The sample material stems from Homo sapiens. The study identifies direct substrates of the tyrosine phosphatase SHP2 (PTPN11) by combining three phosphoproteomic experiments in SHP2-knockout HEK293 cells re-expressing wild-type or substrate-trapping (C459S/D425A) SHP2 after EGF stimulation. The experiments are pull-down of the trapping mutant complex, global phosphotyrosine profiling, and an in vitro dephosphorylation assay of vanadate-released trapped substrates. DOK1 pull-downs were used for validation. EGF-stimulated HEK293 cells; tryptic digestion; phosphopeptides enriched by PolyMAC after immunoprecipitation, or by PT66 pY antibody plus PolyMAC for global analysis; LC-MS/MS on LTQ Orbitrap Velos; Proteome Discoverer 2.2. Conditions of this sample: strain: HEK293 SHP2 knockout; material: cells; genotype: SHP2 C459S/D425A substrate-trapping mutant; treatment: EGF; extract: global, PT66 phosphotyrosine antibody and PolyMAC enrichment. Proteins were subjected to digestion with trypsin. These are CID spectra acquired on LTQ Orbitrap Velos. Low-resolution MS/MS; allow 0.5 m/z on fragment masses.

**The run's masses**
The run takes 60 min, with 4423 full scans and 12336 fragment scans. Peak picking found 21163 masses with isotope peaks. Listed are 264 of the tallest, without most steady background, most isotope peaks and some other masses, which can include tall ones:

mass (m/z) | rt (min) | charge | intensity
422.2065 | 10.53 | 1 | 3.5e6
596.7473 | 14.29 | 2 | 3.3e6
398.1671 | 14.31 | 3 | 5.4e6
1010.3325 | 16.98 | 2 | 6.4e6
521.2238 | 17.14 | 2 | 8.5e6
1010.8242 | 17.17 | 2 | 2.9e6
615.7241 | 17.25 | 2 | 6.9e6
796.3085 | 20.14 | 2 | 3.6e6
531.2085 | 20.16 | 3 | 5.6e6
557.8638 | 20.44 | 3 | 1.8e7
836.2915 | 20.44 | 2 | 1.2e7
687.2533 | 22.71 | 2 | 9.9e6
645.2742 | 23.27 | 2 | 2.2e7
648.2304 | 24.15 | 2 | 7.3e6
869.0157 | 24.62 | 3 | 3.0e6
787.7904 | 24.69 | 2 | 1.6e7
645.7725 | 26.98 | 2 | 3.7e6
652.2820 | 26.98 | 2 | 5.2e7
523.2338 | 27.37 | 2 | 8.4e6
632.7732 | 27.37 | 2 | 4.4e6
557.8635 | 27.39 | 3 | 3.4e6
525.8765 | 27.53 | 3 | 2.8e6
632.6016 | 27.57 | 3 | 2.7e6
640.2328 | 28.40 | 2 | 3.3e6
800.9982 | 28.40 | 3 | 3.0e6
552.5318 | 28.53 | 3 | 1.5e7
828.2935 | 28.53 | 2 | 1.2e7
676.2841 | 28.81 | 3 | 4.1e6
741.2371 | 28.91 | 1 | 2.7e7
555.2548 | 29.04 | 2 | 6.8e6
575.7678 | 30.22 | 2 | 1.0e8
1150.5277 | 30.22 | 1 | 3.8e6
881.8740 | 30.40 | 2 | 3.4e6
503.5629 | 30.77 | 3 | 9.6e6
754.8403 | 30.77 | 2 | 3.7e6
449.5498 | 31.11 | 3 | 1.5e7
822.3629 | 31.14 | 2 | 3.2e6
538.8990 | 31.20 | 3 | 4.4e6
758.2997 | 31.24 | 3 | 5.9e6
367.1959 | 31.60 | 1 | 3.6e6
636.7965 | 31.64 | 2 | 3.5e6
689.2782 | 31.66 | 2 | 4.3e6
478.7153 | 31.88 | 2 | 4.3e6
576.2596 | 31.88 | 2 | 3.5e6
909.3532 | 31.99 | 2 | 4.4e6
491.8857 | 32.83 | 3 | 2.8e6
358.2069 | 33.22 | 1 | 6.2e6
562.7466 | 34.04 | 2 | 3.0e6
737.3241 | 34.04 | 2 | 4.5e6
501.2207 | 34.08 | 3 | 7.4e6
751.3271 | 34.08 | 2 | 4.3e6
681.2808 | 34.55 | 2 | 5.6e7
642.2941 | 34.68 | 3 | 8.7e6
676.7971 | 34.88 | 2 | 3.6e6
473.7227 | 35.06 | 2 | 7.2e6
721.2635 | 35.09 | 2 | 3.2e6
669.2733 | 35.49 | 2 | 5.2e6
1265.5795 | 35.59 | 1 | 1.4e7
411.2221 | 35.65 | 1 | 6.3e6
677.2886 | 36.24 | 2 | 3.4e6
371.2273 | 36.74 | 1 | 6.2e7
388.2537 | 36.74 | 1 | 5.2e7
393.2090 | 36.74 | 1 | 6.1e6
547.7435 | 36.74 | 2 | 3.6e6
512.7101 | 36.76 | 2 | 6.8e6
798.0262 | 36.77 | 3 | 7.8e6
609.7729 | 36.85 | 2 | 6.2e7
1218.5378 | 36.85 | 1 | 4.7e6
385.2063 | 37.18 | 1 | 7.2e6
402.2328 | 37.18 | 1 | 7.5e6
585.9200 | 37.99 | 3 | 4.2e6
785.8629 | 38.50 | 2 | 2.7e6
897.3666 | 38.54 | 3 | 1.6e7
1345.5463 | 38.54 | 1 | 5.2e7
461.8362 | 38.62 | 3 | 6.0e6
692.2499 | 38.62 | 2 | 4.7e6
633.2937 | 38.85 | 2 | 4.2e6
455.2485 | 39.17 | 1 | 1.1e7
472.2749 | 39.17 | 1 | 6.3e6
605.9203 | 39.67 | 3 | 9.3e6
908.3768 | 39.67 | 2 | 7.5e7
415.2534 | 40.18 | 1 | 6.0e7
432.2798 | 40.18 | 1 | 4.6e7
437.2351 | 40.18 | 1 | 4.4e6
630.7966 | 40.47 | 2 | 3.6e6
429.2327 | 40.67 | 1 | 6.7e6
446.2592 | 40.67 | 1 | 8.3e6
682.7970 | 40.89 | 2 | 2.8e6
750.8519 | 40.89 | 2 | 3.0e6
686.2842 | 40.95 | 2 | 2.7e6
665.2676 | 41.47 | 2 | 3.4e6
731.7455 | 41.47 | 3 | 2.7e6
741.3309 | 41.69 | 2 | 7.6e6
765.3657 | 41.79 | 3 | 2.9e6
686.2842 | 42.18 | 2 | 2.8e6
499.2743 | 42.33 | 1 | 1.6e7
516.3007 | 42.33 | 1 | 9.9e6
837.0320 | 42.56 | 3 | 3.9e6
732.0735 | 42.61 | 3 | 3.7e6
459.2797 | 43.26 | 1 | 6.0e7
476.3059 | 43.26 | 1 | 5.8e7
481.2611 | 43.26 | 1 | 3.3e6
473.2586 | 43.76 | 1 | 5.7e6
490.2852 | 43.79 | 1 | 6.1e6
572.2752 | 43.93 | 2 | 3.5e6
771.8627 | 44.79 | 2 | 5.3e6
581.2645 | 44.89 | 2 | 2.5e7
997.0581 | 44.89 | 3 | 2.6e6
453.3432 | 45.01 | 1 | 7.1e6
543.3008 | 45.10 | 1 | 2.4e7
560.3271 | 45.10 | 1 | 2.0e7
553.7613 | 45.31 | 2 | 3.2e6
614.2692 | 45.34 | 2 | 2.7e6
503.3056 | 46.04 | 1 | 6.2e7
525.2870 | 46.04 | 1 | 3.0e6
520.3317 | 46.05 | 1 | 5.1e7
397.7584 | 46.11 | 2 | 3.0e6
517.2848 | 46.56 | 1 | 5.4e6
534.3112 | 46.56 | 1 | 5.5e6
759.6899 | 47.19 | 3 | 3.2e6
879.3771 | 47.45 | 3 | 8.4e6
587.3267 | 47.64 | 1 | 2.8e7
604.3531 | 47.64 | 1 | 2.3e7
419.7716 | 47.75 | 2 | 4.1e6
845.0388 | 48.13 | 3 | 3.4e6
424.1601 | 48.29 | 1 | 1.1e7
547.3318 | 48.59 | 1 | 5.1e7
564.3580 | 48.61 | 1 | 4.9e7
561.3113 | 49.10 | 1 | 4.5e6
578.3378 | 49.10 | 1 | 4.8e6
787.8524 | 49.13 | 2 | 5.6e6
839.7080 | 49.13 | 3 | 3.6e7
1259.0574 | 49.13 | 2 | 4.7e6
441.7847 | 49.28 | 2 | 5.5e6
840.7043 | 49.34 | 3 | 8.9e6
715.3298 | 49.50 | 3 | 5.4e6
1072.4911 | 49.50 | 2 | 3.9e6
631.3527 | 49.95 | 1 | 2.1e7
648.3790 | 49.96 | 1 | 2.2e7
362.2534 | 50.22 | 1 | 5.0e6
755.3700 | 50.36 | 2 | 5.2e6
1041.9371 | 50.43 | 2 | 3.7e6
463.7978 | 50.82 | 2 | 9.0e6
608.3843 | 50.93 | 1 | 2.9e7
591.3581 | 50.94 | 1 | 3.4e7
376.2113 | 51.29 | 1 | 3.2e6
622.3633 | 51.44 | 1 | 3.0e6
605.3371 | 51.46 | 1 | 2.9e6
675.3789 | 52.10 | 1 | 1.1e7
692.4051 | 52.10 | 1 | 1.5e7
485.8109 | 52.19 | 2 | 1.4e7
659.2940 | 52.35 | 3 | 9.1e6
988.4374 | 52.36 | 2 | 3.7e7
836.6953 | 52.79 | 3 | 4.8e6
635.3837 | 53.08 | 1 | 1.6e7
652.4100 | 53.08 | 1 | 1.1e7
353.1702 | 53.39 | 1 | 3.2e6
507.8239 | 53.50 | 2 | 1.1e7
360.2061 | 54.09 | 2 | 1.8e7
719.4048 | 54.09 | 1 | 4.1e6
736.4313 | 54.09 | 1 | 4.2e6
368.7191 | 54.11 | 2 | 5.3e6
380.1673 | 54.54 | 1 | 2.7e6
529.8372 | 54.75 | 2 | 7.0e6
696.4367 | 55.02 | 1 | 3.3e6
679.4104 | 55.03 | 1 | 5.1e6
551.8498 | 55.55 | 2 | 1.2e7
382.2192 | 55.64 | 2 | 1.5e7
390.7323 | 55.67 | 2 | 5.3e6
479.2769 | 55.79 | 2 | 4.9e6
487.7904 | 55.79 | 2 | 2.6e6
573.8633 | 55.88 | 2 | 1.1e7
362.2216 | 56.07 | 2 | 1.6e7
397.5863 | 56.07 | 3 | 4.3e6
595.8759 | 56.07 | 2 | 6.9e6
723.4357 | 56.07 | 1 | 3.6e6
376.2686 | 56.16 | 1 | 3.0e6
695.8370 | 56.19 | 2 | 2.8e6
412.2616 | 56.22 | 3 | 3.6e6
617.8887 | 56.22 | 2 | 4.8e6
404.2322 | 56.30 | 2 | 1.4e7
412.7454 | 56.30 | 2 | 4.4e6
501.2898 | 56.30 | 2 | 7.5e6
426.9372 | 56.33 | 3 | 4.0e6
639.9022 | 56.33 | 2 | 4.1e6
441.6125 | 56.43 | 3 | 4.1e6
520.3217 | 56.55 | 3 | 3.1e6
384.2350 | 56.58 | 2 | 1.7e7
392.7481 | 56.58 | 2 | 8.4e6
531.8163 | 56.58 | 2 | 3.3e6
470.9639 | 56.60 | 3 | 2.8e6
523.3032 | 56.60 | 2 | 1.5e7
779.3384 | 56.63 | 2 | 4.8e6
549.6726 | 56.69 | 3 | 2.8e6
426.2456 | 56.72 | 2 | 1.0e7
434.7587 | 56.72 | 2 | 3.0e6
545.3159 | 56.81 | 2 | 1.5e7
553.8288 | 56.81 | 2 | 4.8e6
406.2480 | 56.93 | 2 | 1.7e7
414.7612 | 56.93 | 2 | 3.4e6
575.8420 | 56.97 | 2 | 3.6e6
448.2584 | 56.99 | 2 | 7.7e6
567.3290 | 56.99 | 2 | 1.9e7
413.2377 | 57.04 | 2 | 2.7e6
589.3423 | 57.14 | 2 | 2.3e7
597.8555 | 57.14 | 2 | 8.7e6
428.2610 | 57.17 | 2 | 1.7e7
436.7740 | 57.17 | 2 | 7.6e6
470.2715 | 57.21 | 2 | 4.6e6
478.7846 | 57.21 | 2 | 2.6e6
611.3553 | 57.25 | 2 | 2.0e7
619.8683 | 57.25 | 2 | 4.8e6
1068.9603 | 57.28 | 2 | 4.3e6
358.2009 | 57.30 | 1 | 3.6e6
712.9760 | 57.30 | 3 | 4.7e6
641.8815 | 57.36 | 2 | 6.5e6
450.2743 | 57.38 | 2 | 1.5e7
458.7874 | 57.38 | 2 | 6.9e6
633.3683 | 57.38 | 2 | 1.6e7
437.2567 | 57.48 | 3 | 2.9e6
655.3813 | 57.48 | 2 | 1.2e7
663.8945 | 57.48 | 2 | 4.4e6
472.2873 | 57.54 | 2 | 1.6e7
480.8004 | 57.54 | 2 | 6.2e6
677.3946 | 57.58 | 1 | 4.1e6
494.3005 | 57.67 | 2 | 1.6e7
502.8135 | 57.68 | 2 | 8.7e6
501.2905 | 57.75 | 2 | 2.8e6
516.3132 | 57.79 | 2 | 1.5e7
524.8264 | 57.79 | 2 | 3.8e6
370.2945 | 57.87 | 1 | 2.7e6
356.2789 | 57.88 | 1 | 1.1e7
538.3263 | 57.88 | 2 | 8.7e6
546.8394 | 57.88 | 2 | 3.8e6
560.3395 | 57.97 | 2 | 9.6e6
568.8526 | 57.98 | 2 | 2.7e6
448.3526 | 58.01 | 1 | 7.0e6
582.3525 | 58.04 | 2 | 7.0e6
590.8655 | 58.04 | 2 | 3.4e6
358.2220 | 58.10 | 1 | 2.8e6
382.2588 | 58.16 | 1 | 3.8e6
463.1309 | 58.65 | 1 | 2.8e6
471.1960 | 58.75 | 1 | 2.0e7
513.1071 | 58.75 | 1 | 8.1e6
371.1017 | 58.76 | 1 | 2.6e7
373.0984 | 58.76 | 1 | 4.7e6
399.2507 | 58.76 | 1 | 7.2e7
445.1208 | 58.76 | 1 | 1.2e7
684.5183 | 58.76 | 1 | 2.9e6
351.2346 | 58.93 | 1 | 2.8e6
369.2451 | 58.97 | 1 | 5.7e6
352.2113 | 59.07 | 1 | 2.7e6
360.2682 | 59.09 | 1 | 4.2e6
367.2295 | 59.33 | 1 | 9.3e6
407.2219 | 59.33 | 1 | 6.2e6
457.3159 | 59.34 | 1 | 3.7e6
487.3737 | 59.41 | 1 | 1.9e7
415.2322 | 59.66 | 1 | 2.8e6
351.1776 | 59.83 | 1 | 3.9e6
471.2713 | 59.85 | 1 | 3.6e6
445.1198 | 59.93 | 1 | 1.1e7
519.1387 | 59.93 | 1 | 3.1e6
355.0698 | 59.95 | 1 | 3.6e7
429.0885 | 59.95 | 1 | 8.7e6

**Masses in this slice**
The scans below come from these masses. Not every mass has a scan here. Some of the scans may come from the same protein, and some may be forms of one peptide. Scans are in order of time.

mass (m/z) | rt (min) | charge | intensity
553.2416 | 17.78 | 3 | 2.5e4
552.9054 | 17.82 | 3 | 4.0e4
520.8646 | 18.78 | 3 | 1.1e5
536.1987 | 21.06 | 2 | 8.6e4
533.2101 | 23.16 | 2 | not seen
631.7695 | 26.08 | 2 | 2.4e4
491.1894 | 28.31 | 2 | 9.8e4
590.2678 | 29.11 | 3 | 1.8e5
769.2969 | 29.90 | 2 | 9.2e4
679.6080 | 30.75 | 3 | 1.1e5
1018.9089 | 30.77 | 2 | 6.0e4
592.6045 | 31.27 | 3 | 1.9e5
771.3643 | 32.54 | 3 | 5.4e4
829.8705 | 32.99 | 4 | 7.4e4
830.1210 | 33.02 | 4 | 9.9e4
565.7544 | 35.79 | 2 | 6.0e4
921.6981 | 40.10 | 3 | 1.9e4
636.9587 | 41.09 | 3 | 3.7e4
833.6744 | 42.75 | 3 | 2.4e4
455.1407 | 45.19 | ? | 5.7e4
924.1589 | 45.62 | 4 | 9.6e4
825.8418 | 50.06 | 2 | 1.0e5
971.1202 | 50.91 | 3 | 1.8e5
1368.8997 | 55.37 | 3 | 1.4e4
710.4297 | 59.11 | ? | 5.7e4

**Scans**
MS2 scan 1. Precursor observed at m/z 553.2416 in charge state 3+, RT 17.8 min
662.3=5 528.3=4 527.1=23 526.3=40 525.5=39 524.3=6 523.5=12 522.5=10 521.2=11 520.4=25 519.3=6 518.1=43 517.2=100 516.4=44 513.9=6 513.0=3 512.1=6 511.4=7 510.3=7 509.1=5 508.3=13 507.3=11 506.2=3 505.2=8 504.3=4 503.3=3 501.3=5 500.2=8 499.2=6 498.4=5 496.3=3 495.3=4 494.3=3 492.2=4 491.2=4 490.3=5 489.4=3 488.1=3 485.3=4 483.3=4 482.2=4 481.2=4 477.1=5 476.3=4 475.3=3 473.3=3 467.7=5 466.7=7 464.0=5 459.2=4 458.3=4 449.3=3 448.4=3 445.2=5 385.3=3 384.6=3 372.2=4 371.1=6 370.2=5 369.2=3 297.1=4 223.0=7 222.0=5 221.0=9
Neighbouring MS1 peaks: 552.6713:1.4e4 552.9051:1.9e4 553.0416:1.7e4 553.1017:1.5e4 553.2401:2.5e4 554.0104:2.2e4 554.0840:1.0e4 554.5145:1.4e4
Matches: unknown

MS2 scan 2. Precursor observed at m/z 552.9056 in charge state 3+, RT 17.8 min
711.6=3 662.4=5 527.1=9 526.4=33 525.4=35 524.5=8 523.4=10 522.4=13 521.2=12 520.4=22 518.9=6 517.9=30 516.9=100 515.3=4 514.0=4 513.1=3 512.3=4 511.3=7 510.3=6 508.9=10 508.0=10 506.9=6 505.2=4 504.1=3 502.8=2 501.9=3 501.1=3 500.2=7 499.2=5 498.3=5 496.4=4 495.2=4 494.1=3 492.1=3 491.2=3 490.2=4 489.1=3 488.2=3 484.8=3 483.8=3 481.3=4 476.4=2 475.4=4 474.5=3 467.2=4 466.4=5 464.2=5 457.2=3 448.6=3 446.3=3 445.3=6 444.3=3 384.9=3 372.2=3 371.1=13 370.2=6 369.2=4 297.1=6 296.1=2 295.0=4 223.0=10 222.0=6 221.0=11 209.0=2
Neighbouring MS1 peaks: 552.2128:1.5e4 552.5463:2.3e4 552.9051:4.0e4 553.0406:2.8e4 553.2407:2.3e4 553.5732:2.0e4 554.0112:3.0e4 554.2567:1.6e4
Matches:
1) HASAPS(+79.97)HVQPSDSEK 60%
2) HAS(+79.97)APSHVQPSDSEK 25%
3) something else 15%
Peak assignments (best match):
662.4 → y6
464.2 → b5
520.4 → p-H3PO4^3+

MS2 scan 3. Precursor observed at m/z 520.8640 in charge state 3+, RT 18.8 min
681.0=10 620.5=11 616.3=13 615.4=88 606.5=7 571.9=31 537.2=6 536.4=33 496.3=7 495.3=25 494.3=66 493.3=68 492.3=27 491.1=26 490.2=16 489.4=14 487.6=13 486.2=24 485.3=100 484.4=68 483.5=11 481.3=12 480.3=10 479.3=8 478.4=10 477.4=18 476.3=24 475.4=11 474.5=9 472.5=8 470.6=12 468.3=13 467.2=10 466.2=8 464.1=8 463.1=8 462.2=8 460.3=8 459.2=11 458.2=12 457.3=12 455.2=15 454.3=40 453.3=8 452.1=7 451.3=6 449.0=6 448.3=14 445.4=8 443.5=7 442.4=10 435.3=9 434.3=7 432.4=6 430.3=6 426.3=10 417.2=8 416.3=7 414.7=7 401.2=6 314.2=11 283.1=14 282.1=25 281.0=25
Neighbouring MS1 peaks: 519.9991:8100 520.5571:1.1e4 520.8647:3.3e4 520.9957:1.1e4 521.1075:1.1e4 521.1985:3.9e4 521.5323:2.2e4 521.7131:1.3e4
Matches:
1) EAMSAY(+79.97)NSHEEGR 65%
2) something else 35%
Peak assignments:
414.7 → y7^2+
571.9 → y9^2+
615.4 → y10^2+
681.0 → y11^2+
454.3 → y11^3+
401.2 → b4-H2O
314.2 → b3-H2O or y5^2+
490.2 → y4 or b5
536.4 → y8^2+ or b9^2+

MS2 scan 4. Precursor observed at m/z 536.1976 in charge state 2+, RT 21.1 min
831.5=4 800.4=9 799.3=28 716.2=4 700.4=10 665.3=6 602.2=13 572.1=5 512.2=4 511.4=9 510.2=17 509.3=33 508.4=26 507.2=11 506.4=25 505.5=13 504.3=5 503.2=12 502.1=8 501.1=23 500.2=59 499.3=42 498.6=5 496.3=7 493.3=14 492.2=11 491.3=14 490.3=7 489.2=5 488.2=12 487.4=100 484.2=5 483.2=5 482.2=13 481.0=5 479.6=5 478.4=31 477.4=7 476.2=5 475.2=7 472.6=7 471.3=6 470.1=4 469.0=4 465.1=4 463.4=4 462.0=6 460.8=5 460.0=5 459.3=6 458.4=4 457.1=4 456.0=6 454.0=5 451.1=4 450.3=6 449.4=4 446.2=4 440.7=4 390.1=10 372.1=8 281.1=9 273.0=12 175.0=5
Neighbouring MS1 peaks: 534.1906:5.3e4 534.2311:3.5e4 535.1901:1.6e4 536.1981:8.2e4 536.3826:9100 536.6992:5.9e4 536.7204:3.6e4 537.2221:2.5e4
Matches:
1) SPEEEGAVS(+79.97)S 60%
2) SPEEEGAVSS(+79.97) 30%
Peak assignments (best match):
273.0 → y2
372.1 → y3
500.2 → y5
572.1 → b5
700.4 → b7
799.3 → b8
175.0 → y2-H3PO4
482.2 → y5-H2O
487.4 → p-H3PO4^2+
483.2 → y5-H2O isotope
501.1 → y5 isotope
800.4 → b8 isotope

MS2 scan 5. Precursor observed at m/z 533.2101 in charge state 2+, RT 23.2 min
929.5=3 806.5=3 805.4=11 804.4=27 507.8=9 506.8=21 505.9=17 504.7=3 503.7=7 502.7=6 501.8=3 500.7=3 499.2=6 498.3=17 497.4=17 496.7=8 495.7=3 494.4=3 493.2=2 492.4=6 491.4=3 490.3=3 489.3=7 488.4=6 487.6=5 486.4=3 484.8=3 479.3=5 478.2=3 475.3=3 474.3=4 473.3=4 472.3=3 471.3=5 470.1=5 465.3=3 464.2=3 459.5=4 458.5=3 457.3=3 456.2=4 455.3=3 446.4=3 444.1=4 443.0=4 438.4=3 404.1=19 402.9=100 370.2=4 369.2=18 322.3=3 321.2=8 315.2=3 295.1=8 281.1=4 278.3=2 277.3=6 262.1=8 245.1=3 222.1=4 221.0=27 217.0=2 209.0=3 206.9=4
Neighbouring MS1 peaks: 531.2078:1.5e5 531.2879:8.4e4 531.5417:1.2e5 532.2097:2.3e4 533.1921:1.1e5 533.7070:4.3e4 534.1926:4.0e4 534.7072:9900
Matches:
1) FNPY(+79.97)DSSR 70%
2) FNPYDSS(+79.97)R 5%
3) something else 25%
Peak assignments (best match):
464.2 → y4
402.9 → y6^2+
262.1 → b2 or y2
804.4 → y6 or b6

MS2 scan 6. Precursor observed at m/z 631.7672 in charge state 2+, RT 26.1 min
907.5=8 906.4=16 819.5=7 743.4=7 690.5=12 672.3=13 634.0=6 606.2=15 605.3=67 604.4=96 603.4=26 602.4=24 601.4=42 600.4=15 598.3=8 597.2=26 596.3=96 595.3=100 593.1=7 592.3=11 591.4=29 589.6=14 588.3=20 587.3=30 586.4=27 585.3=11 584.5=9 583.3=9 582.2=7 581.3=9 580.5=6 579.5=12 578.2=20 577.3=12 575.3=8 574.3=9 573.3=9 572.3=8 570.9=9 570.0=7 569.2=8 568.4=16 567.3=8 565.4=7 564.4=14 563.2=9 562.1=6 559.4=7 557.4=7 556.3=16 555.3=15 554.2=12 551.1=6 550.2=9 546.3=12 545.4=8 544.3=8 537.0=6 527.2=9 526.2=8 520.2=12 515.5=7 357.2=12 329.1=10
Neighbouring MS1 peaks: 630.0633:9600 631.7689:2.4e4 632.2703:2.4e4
Matches:
1) Y(+79.97)LSEVASGDNK 85%
2) YLS(+79.97)EVASGDNK 5%
Peak assignments (best match):
520.2 → y5
591.4 → y6
690.5 → y7
819.5 → y8
906.4 → y9
357.2 → b2
573.3 → b4
672.3 → b5
743.4 → b6
574.3 → y6-NH3
555.3 → b4-H2O
329.1 → a2
592.3 → y6 isotope
907.5 → y9 isotope

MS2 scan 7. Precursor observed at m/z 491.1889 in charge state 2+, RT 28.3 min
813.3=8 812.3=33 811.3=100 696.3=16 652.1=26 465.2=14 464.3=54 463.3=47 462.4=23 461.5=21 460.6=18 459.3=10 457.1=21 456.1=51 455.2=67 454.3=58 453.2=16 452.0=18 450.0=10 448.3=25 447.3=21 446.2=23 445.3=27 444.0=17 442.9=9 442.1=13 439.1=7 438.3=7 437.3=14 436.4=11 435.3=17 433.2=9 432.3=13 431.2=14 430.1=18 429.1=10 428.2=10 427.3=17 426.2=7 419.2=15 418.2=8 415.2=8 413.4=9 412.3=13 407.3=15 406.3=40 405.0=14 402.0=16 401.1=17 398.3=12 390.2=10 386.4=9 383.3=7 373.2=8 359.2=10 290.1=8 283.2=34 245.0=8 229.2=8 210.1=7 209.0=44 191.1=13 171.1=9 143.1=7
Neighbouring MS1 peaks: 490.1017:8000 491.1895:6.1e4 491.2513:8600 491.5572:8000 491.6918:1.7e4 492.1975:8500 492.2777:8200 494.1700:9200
Matches:
1) GIDY(+79.97)YDR 95%
Peak assignments:
290.1 → y2
696.3 → y4
811.3 → y5
406.3 → y5^2+
171.1 → b2
143.1 → a2
812.3 → y5 isotope

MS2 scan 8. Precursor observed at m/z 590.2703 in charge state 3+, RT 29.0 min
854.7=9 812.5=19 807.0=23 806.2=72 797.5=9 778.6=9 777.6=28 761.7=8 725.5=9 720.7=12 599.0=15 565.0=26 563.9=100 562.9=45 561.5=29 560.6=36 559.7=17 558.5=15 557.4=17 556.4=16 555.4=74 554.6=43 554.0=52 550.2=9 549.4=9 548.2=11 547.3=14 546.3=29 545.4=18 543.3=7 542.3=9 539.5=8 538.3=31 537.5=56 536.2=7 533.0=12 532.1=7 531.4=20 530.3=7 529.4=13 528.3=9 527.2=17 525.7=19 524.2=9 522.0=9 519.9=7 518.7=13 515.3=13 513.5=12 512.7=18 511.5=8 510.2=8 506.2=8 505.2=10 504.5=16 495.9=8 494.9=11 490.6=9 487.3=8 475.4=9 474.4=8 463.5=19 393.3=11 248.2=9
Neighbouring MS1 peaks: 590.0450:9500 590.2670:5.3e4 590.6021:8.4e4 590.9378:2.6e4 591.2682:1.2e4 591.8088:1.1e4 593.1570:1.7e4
Matches:
1) ASGNY(+79.97)ATVISHNPETK 65%
2) ASGNYAT(+79.97)VISHNPETK 20%
3) AS(+79.97)GNYATVISHNPETK 10%
Peak assignments (best match):
248.2 → y2
474.4 → y4
725.5 → y6
812.5 → y7
463.5 → y8^2+
599.0 → y11^2+
777.6 → y13^2+
806.2 → y14^2+
537.5 → y14^3+
761.7 → b14^2+

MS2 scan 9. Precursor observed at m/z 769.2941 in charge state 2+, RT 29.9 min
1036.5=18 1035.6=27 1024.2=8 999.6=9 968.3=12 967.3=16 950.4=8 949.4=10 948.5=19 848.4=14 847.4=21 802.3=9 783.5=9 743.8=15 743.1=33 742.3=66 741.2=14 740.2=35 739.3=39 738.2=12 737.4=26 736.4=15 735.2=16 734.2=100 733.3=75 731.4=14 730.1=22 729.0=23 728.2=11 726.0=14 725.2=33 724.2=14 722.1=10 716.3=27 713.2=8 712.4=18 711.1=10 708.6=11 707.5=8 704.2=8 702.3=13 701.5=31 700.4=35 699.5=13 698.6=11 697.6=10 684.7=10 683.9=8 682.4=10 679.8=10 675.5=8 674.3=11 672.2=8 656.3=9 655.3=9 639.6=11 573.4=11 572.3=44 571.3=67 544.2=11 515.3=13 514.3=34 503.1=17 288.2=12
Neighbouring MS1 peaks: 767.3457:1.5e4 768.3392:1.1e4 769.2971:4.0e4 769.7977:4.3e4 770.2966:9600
Matches:
1) SGDY(+79.97)STM(+15.99)EGPELR 95%
Peak assignments:
288.2 → y2
514.3 → y4
571.3 → y5
700.4 → y6
847.4 → y7
948.5 → y8
1035.6 → y9
503.1 → b4
967.3 → b8
682.4 → y6-H2O
515.3 → y4 isotope
848.4 → y7 isotope
949.4 → y8 isotope
968.3 → b8 isotope
1036.5 → y9 isotope

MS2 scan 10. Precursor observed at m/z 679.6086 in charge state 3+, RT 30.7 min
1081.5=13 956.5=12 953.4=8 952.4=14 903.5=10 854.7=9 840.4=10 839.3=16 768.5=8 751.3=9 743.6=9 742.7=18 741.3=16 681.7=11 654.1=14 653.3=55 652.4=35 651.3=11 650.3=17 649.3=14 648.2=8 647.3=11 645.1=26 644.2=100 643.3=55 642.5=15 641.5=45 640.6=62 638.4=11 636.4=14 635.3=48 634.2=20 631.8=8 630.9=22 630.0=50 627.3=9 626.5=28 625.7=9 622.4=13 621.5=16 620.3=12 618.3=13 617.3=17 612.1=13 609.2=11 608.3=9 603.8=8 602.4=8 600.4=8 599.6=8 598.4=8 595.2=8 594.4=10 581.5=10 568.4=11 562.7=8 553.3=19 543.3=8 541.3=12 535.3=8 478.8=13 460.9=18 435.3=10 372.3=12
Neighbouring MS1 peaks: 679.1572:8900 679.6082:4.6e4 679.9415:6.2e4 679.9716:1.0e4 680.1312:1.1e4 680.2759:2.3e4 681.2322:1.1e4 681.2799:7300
Matches:
1) AES(+79.97)PESSAIESTQST(+79.97)PQK 90%
2) AESPES(+79.97)SAIESTQST(+79.97)PQK 5%
Peak assignments (best match):
372.3 → y3
553.3 → y4
640.6 → y5
956.5 → y8
543.3 → y9^2+
594.4 → b5
839.3 → b8
952.4 → b9
1081.5 → b10
541.3 → b10^2+
630.0 → y12-H3PO4^2+
741.3 → b8-H3PO4
650.3 → b13-H3PO4^2+
653.3 → a6
626.5 → b12-H2O^2+ or y11-H2O^2+
635.3 → b12^2+ or y11^2+
647.3 → p-H3PO4^3+
840.4 → b8 isotope
953.4 → b9 isotope

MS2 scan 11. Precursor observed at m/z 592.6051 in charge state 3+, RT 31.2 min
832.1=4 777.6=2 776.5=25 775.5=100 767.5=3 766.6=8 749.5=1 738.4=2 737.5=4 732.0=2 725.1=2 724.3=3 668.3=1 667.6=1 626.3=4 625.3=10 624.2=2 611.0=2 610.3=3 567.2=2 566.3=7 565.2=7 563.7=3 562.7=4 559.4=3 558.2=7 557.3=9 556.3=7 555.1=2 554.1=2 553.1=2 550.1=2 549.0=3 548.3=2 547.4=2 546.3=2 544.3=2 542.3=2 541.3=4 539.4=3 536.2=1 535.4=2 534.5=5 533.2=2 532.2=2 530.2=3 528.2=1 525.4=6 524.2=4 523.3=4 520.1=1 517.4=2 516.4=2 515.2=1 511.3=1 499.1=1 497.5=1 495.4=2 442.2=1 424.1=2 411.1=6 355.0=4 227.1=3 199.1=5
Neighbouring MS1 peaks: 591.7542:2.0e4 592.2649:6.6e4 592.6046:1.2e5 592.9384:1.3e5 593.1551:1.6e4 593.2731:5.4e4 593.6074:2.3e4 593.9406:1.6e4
Matches:
1) LISQDIHSNTY(+79.97)NYK 60%
2) LISQDIHSNTYNY(+79.97)K 20%
3) LISQDIHS(+79.97)NTYNYK 10%
Peak assignments (best match):
610.3 → y9^2+
732.0 → y11^2+
775.5 → y12^2+
227.1 → b2
557.3 → b5
539.4 → b5-H2O

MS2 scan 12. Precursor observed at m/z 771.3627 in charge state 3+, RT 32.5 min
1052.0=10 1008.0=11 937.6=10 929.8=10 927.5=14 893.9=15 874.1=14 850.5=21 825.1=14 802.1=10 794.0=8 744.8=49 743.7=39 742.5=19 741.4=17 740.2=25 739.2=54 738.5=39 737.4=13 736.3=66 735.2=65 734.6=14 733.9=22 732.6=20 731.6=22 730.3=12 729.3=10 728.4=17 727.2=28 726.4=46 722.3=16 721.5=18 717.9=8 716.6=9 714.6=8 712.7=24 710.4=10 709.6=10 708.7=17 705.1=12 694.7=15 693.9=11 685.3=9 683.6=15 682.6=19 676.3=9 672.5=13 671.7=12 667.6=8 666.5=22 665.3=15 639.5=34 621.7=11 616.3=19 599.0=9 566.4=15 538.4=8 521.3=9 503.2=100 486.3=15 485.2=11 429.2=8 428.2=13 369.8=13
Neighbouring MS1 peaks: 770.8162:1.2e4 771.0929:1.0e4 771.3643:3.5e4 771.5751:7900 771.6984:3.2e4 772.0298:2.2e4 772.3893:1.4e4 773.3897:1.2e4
Matches:
1) SLVHEVGKPPQDVTDDS(+79.97)PPSK 90%
Peak assignments:
428.2 → y4
874.1 → y16^2+
566.4 → b5
665.3 → b6
850.5 → b8
744.8 → b14^2+
802.1 → b15^2+
927.5 → y9-H3PO4
538.4 → a5
693.9 → b13^2+ or b19^3+
738.5 → p-H3PO4^3+

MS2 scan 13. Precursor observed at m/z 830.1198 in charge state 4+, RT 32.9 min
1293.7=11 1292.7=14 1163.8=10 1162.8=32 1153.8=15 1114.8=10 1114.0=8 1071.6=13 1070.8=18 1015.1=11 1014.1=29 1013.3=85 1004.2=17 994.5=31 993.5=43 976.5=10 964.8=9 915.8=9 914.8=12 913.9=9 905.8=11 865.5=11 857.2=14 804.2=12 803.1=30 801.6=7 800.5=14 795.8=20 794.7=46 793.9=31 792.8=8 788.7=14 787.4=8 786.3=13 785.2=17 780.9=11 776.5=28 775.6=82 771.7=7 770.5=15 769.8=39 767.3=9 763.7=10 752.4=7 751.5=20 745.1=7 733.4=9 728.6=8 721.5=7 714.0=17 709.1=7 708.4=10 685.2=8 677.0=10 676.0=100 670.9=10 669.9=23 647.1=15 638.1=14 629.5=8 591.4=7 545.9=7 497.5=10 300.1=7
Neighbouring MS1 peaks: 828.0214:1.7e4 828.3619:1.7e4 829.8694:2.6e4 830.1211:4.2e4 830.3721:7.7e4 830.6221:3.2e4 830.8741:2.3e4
Matches:
1) LEEHLENQPSDPTNTY(+79.97)ARPAEPVEEENK with an M+1 precursor 70%
2) LEEHLENQPSDPTNT(+79.97)YARPAEPVEEEN(+0.98)K 10%
3) something else 20%
Peak assignments (best match):
685.2 → y12^2+
857.2 → y14^2+
913.9 → y15^2+
964.8 → y16^2+
1013.3 → y17^2+
676.0 → y17^3+
1070.8 → y18^2+
1114.0 → y19^2+
1162.8 → y20^2+
775.6 → y20^3+
751.5 → b6
865.5 → b7
993.5 → b8
497.5 → b8^2+
545.9 → b9^2+
1292.7 → b11
647.1 → b11^2+
803.1 → b14^2+
733.4 → b6-H2O
793.9 → b14-H2O^2+
752.4 → b6 isotope
994.5 → b8 isotope
1293.7 → b11 isotope

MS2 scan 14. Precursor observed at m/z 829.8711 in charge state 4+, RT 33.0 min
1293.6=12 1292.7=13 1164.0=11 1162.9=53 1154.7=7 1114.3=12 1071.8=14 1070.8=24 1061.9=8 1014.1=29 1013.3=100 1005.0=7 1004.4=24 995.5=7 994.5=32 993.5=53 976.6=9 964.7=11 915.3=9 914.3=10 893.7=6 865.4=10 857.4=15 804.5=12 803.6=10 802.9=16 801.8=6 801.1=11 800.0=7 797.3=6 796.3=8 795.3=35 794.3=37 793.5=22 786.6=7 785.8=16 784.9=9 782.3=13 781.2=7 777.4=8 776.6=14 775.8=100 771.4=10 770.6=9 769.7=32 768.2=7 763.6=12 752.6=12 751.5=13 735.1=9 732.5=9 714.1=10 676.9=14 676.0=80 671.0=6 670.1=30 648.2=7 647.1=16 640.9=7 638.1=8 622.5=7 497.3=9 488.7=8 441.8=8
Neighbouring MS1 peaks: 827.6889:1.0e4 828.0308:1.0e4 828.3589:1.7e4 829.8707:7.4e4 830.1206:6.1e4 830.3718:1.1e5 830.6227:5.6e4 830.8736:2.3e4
Matches:
1) LEEHLENQPSDPTNTY(+79.97)ARPAEPVEEENK 85%
2) LEEHLENQPSDPTNT(+79.97)YARPAEPVEEENK 10%
Peak assignments (best match):
914.3 → y15^2+
964.7 → y16^2+
1013.3 → y17^2+
676.0 → y17^3+
1070.8 → y18^2+
1114.3 → y19^2+
1162.9 → y20^2+
775.8 → y20^3+
622.5 → b5
751.5 → b6
865.4 → b7
993.5 → b8
497.3 → b8^2+
1292.7 → b11
647.1 → b11^2+
802.9 → b14^2+
782.3 → b20^3+
994.5 → b8 isotope
1293.6 → b11 isotope

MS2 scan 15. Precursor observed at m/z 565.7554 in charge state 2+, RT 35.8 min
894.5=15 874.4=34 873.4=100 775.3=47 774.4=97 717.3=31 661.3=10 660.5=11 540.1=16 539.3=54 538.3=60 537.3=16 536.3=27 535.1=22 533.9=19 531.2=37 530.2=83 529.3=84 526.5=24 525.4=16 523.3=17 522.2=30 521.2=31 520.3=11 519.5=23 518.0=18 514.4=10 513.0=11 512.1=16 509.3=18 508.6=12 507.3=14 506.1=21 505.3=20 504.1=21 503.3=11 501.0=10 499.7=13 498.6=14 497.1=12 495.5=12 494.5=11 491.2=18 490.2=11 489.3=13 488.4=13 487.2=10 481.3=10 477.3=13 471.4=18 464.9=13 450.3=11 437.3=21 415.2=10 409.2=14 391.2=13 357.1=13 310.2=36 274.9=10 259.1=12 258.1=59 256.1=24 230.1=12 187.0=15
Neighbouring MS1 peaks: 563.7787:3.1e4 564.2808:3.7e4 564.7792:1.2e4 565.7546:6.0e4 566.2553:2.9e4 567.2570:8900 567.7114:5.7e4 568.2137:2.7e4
Matches:
1) AWVGGVGNY(+79.97)K 98%
Peak assignments:
504.1 → y3
660.5 → y5
717.3 → y6
774.4 → y7
873.4 → y8
437.3 → y8^2+
258.1 → b2
357.1 → b3
471.4 → b5
230.1 → a2
775.3 → y7 isotope
874.4 → y8 isotope

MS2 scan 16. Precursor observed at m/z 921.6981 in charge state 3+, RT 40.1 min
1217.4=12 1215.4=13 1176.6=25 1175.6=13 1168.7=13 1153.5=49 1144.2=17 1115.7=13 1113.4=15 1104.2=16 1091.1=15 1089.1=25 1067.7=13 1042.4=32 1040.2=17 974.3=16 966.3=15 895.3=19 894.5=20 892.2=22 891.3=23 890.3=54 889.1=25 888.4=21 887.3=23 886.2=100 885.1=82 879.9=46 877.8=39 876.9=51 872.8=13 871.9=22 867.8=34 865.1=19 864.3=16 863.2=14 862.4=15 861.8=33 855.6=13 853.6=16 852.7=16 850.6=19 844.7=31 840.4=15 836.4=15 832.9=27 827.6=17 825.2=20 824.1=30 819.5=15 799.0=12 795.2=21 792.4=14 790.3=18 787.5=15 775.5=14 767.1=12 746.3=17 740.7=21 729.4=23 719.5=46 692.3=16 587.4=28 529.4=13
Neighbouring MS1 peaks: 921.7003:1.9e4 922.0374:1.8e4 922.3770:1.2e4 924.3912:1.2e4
Matches:
1) DTLEGAGDTSEVMDTQAGS(+79.97)VDEENGR 90%
Peak assignments:
719.5 → y6
1042.4 → y9
1113.4 → y10
729.4 → y13^2+
844.7 → y15^2+
1089.1 → y20^2+
587.4 → b6
1175.6 → b12
861.8 → b17^2+
890.3 → b18^2+

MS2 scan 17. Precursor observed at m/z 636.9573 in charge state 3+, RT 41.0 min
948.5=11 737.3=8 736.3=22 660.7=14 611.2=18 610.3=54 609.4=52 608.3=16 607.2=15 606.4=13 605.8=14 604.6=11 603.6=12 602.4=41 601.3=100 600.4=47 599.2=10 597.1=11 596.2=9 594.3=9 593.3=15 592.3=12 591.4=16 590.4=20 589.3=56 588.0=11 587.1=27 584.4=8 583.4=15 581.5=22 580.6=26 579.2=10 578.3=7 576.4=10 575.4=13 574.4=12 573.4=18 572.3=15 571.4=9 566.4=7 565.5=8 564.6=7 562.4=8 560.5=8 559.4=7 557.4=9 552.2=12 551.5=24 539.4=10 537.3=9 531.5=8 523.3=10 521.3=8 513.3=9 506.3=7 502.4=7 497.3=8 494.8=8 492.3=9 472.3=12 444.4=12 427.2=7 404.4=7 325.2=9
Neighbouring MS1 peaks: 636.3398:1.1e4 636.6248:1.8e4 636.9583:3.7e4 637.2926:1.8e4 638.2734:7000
Matches:
1) KYPDY(+79.97)IQIAM(+15.99)PTESR with an M+1 precursor 25%
2) KY(+79.97)PDYIQIAM(+15.99)PTESR with an M+1 precursor 25%
3) something else 50%
Peak assignments (best match):
492.3 → y4
589.3 → y5
736.3 → y6
404.4 → y7^2+
494.8 → b7^2+
551.5 → b8^2+
587.1 → b9^2+
590.4 → y5 isotope
737.3 → y6 isotope

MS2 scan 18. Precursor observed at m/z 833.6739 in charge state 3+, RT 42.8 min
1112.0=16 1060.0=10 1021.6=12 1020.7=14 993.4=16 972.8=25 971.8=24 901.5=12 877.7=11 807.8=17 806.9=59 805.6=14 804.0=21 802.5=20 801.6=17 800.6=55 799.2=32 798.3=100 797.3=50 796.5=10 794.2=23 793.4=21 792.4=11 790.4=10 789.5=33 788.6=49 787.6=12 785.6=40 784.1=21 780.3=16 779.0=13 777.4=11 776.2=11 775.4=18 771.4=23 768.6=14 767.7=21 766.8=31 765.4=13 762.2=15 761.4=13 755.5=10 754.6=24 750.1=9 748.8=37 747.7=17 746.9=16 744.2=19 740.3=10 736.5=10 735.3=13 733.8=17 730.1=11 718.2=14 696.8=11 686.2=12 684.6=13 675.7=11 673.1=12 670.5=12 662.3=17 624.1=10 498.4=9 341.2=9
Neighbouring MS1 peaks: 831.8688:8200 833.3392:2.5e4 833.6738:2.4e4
Matches: unknown

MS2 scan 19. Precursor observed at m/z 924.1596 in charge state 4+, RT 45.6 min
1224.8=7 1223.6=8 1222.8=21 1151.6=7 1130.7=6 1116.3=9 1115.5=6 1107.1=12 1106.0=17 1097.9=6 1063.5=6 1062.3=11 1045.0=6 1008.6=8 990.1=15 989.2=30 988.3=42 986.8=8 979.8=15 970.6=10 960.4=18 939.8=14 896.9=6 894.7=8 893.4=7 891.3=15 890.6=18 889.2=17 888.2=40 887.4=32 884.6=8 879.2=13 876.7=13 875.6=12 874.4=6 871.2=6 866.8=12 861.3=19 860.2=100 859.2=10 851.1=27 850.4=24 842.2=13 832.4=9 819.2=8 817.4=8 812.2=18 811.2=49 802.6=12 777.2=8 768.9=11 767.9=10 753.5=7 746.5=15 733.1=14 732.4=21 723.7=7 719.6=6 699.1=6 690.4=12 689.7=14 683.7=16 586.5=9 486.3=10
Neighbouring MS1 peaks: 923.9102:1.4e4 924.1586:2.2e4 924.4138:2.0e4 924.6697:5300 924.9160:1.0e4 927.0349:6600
Matches:
1) [+42.0106]-AEPSAATQSHSISSSSFGAEPSAPGGGGS[+79.9663]PGAC[+58.0055]PALGTK 85%
2) something else 15%
Peak assignments:
586.5 → y6
875.6 → y9
860.2 → y19^2+
1062.3 → y23^2+
1106.0 → y24^2+
1222.8 → b12
888.2 → b18^2+
988.3 → b20^2+
1115.5 → b23^2+
719.6 → y17-H3PO4^2+
1223.6 → b12 isotope

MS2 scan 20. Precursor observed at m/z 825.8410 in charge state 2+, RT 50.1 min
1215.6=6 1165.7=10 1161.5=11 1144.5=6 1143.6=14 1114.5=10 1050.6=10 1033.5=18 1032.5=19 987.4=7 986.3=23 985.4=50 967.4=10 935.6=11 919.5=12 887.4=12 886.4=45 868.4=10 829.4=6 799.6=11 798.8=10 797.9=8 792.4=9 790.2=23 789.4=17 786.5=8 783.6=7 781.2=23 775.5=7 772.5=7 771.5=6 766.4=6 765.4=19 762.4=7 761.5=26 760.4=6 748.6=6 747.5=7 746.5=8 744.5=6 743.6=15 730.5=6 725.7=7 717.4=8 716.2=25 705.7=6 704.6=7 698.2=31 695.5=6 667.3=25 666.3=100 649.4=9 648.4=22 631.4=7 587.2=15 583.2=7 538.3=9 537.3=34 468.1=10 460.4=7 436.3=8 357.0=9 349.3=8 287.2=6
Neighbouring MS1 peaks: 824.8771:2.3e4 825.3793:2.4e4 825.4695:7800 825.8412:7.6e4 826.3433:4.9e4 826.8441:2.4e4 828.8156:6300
Matches:
1) (+42.01)-SLY(+79.97)DDLGVETSDSK 95%
Peak assignments:
349.3 → y3
436.3 → y4
537.3 → y5
666.3 → y6
765.4 → y7
935.6 → y9
1050.6 → y10
761.5 → y13^2+
716.2 → b5
829.4 → b6
886.4 → b7
985.4 → b8
1114.5 → b9
1215.6 → b10
648.4 → y6-H2O
1032.5 → y10-H2O
468.1 → b3-H2O
583.2 → b4-H2O
698.2 → b5-H2O
868.4 → b7-H2O
967.4 → b8-H2O
538.3 → y5 isotope
649.4 → y6-H2O isotope
667.3 → y6 isotope
717.4 → b5 isotope
766.4 → y7 isotope
887.4 → b7 isotope
986.3 → b8 isotope

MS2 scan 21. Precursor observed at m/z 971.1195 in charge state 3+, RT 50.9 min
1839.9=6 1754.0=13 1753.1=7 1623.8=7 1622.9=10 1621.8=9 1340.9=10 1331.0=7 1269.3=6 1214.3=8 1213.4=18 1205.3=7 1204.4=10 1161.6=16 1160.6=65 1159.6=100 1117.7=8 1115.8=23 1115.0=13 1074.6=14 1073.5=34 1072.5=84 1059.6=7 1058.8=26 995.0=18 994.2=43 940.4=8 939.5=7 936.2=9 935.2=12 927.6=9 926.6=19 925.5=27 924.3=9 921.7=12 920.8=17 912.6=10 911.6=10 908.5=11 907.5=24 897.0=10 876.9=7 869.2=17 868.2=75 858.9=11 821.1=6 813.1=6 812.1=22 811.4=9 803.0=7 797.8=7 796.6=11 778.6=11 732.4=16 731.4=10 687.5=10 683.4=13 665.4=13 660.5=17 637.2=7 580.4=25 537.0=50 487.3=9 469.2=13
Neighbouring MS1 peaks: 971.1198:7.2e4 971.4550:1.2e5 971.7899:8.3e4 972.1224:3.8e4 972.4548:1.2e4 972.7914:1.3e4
Matches:
1) SLGTGAPVIESPY(+79.97)GETISPEDAPESISK 55%
2) SLGTGAPVIES(+79.97)PYGETISPEDAPESISK 35%
Peak assignments (best match):
660.5 → y6
731.4 → y7
1072.5 → y10
537.0 → y10^2+
1159.6 → y11
580.4 → y11^2+
637.2 → y12^2+
687.5 → y13^2+
994.2 → y18^2+
1058.8 → y19^2+
1115.0 → y20^2+
1213.4 → y22^2+
487.3 → b6
683.4 → b8
796.6 → b9
925.5 → b10
876.9 → b17^2+
1839.9 → b18
920.8 → b18^2+
469.2 → b6-H2O
665.4 → b8-H2O
778.6 → b9-H2O
907.5 → b10-H2O
811.4 → b16-H2O^2+
868.2 → b17-H2O^2+
911.6 → b18-H2O^2+
1117.7 → b22-H2O^2+
797.8 → b9 isotope
908.5 → b10-H2O isotope
926.6 → b10 isotope
1073.5 → y10 isotope
1160.6 → y11 isotope

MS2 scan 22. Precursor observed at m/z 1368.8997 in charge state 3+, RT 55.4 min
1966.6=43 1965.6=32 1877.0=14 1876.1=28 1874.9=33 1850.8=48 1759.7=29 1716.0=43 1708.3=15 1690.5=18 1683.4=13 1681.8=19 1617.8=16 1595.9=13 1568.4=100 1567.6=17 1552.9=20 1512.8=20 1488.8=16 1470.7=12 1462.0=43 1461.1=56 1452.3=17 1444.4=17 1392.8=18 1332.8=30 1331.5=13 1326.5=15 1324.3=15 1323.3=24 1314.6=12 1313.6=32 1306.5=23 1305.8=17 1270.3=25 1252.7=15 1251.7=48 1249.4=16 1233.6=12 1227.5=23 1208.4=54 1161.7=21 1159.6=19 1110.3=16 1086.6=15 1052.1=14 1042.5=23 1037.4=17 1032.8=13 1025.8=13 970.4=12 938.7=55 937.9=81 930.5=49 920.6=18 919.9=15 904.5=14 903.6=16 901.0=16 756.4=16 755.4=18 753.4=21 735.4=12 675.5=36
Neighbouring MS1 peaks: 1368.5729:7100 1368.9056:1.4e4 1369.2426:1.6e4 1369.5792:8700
Matches:
1) ENDSS(+79.97)EEVDVFQGSSPVDDIPQ(+0.98)EETEEEEVSTVNVR 85%
2) something else 15%
Peak assignments:
675.5 → y6
903.6 → y8
1032.8 → y9
1161.7 → y10
1110.3 → y19^2+
1159.6 → y20^2+
1208.4 → y21^2+
1251.7 → y22^2+
1461.1 → y26^2+
1568.4 → y28^2+
970.4 → b8
1331.5 → b11
1690.5 → b15
1716.0 → b30^2+
1965.6 → b35^2+
1452.3 → y26-H2O^2+
1086.6 → b10-H3PO4
1233.6 → b11-H3PO4
1313.6 → b11-H2O
1552.9 → b28-H3PO4^2+
1759.7 → b31^2+ or a16
1314.6 → b11-H2O isotope

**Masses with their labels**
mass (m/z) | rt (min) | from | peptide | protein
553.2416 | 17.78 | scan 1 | unknown | -
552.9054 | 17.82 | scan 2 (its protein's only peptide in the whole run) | HASAPS(+79.97)HVQPSDSEK (site uncertain) | TBC1D4 (rests on one peptide)
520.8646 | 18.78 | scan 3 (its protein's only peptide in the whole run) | EAMSAY(+79.97)NSHEEGR (uncertain) | AGL, if the peptide is right (rests on one peptide)
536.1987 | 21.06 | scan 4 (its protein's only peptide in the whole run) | SPEEEGAVS(+79.97)S (site uncertain) | SRSF2 (rests on one peptide)
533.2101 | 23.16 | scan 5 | FNPY(+79.97)DSSR (uncertain) | SPEN, if the peptide is right
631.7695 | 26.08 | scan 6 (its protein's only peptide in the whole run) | Y(+79.97)LSEVASGDNK (site uncertain) | YWHAB (rests on one peptide)
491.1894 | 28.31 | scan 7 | GIDY(+79.97)YDR | SLC12A4
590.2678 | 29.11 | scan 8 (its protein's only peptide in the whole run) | ASGNY(+79.97)ATVISHNPETK (site uncertain) | RPL8 (rests on one peptide)
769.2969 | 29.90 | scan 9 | SGDY(+79.97)STM(+15.99)EGPELR | ARHGAP39
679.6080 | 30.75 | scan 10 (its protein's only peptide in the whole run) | AES(+79.97)PESSAIESTQST(+79.97)PQK (site uncertain) | PDS5B (rests on one peptide)
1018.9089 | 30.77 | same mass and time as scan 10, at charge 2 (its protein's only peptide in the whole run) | AES(+79.97)PESSAIESTQST(+79.97)PQK (site uncertain) | PDS5B (rests on one peptide)
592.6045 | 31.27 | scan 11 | LISQDIHSNTY(+79.97)NYK (site uncertain) | NMD3
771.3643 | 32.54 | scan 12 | SLVHEVGKPPQDVTDDS(+79.97)PPSK | SPEN
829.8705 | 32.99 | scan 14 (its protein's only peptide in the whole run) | LEEHLENQPSDPTNTY(+79.97)ARPAEPVEEENK (site uncertain) | SGMS2 (rests on one peptide)
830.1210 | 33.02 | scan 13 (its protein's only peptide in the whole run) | LEEHLENQPSDPTNTY(+79.97)ARPAEPVEEENK with an M+1 precursor (uncertain) | SGMS2, if the peptide is right (rests on one peptide)
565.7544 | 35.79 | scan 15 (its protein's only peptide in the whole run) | AWVGGVGNY(+79.97)K | BCAT2 (rests on one peptide)
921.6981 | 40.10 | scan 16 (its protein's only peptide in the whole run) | DTLEGAGDTSEVMDTQAGS(+79.97)VDEENGR | ASH2L (rests on one peptide)
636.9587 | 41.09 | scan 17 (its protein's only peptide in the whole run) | KYPDY(+79.97)IQIAM(+15.99)PTESR with an M+1 precursor (only a guess) | SGMS2, if the peptide is right (rests on one peptide)
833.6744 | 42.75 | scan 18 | unknown | -
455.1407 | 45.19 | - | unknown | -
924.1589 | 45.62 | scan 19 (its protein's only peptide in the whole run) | [+42.0106]-AEPSAATQSHSISSSSFGAEPSAPGGGGS[+79.9663]PGAC[+58.0055]PALGTK | RTN3 (rests on one peptide)
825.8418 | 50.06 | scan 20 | (+42.01)-SLY(+79.97)DDLGVETSDSK | RBM17
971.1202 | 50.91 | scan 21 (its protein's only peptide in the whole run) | SLGTGAPVIESPY(+79.97)GETISPEDAPESISK (site uncertain) | CSTF2 (rests on one peptide)
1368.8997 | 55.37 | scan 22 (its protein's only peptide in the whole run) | ENDSS(+79.97)EEVDVFQGSSPVDDIPQ(+0.98)EETEEEEVSTVNVR | PDS5B (rests on one peptide)
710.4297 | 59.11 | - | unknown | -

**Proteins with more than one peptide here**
- Scans 10 and 22: 2 peptides of Sister chromatid cohesion protein PDS5 homolog B (PDS5B, Q9NTI5). These scans cover residues 1356-1373 and 1403-1438 of its 1447 residues.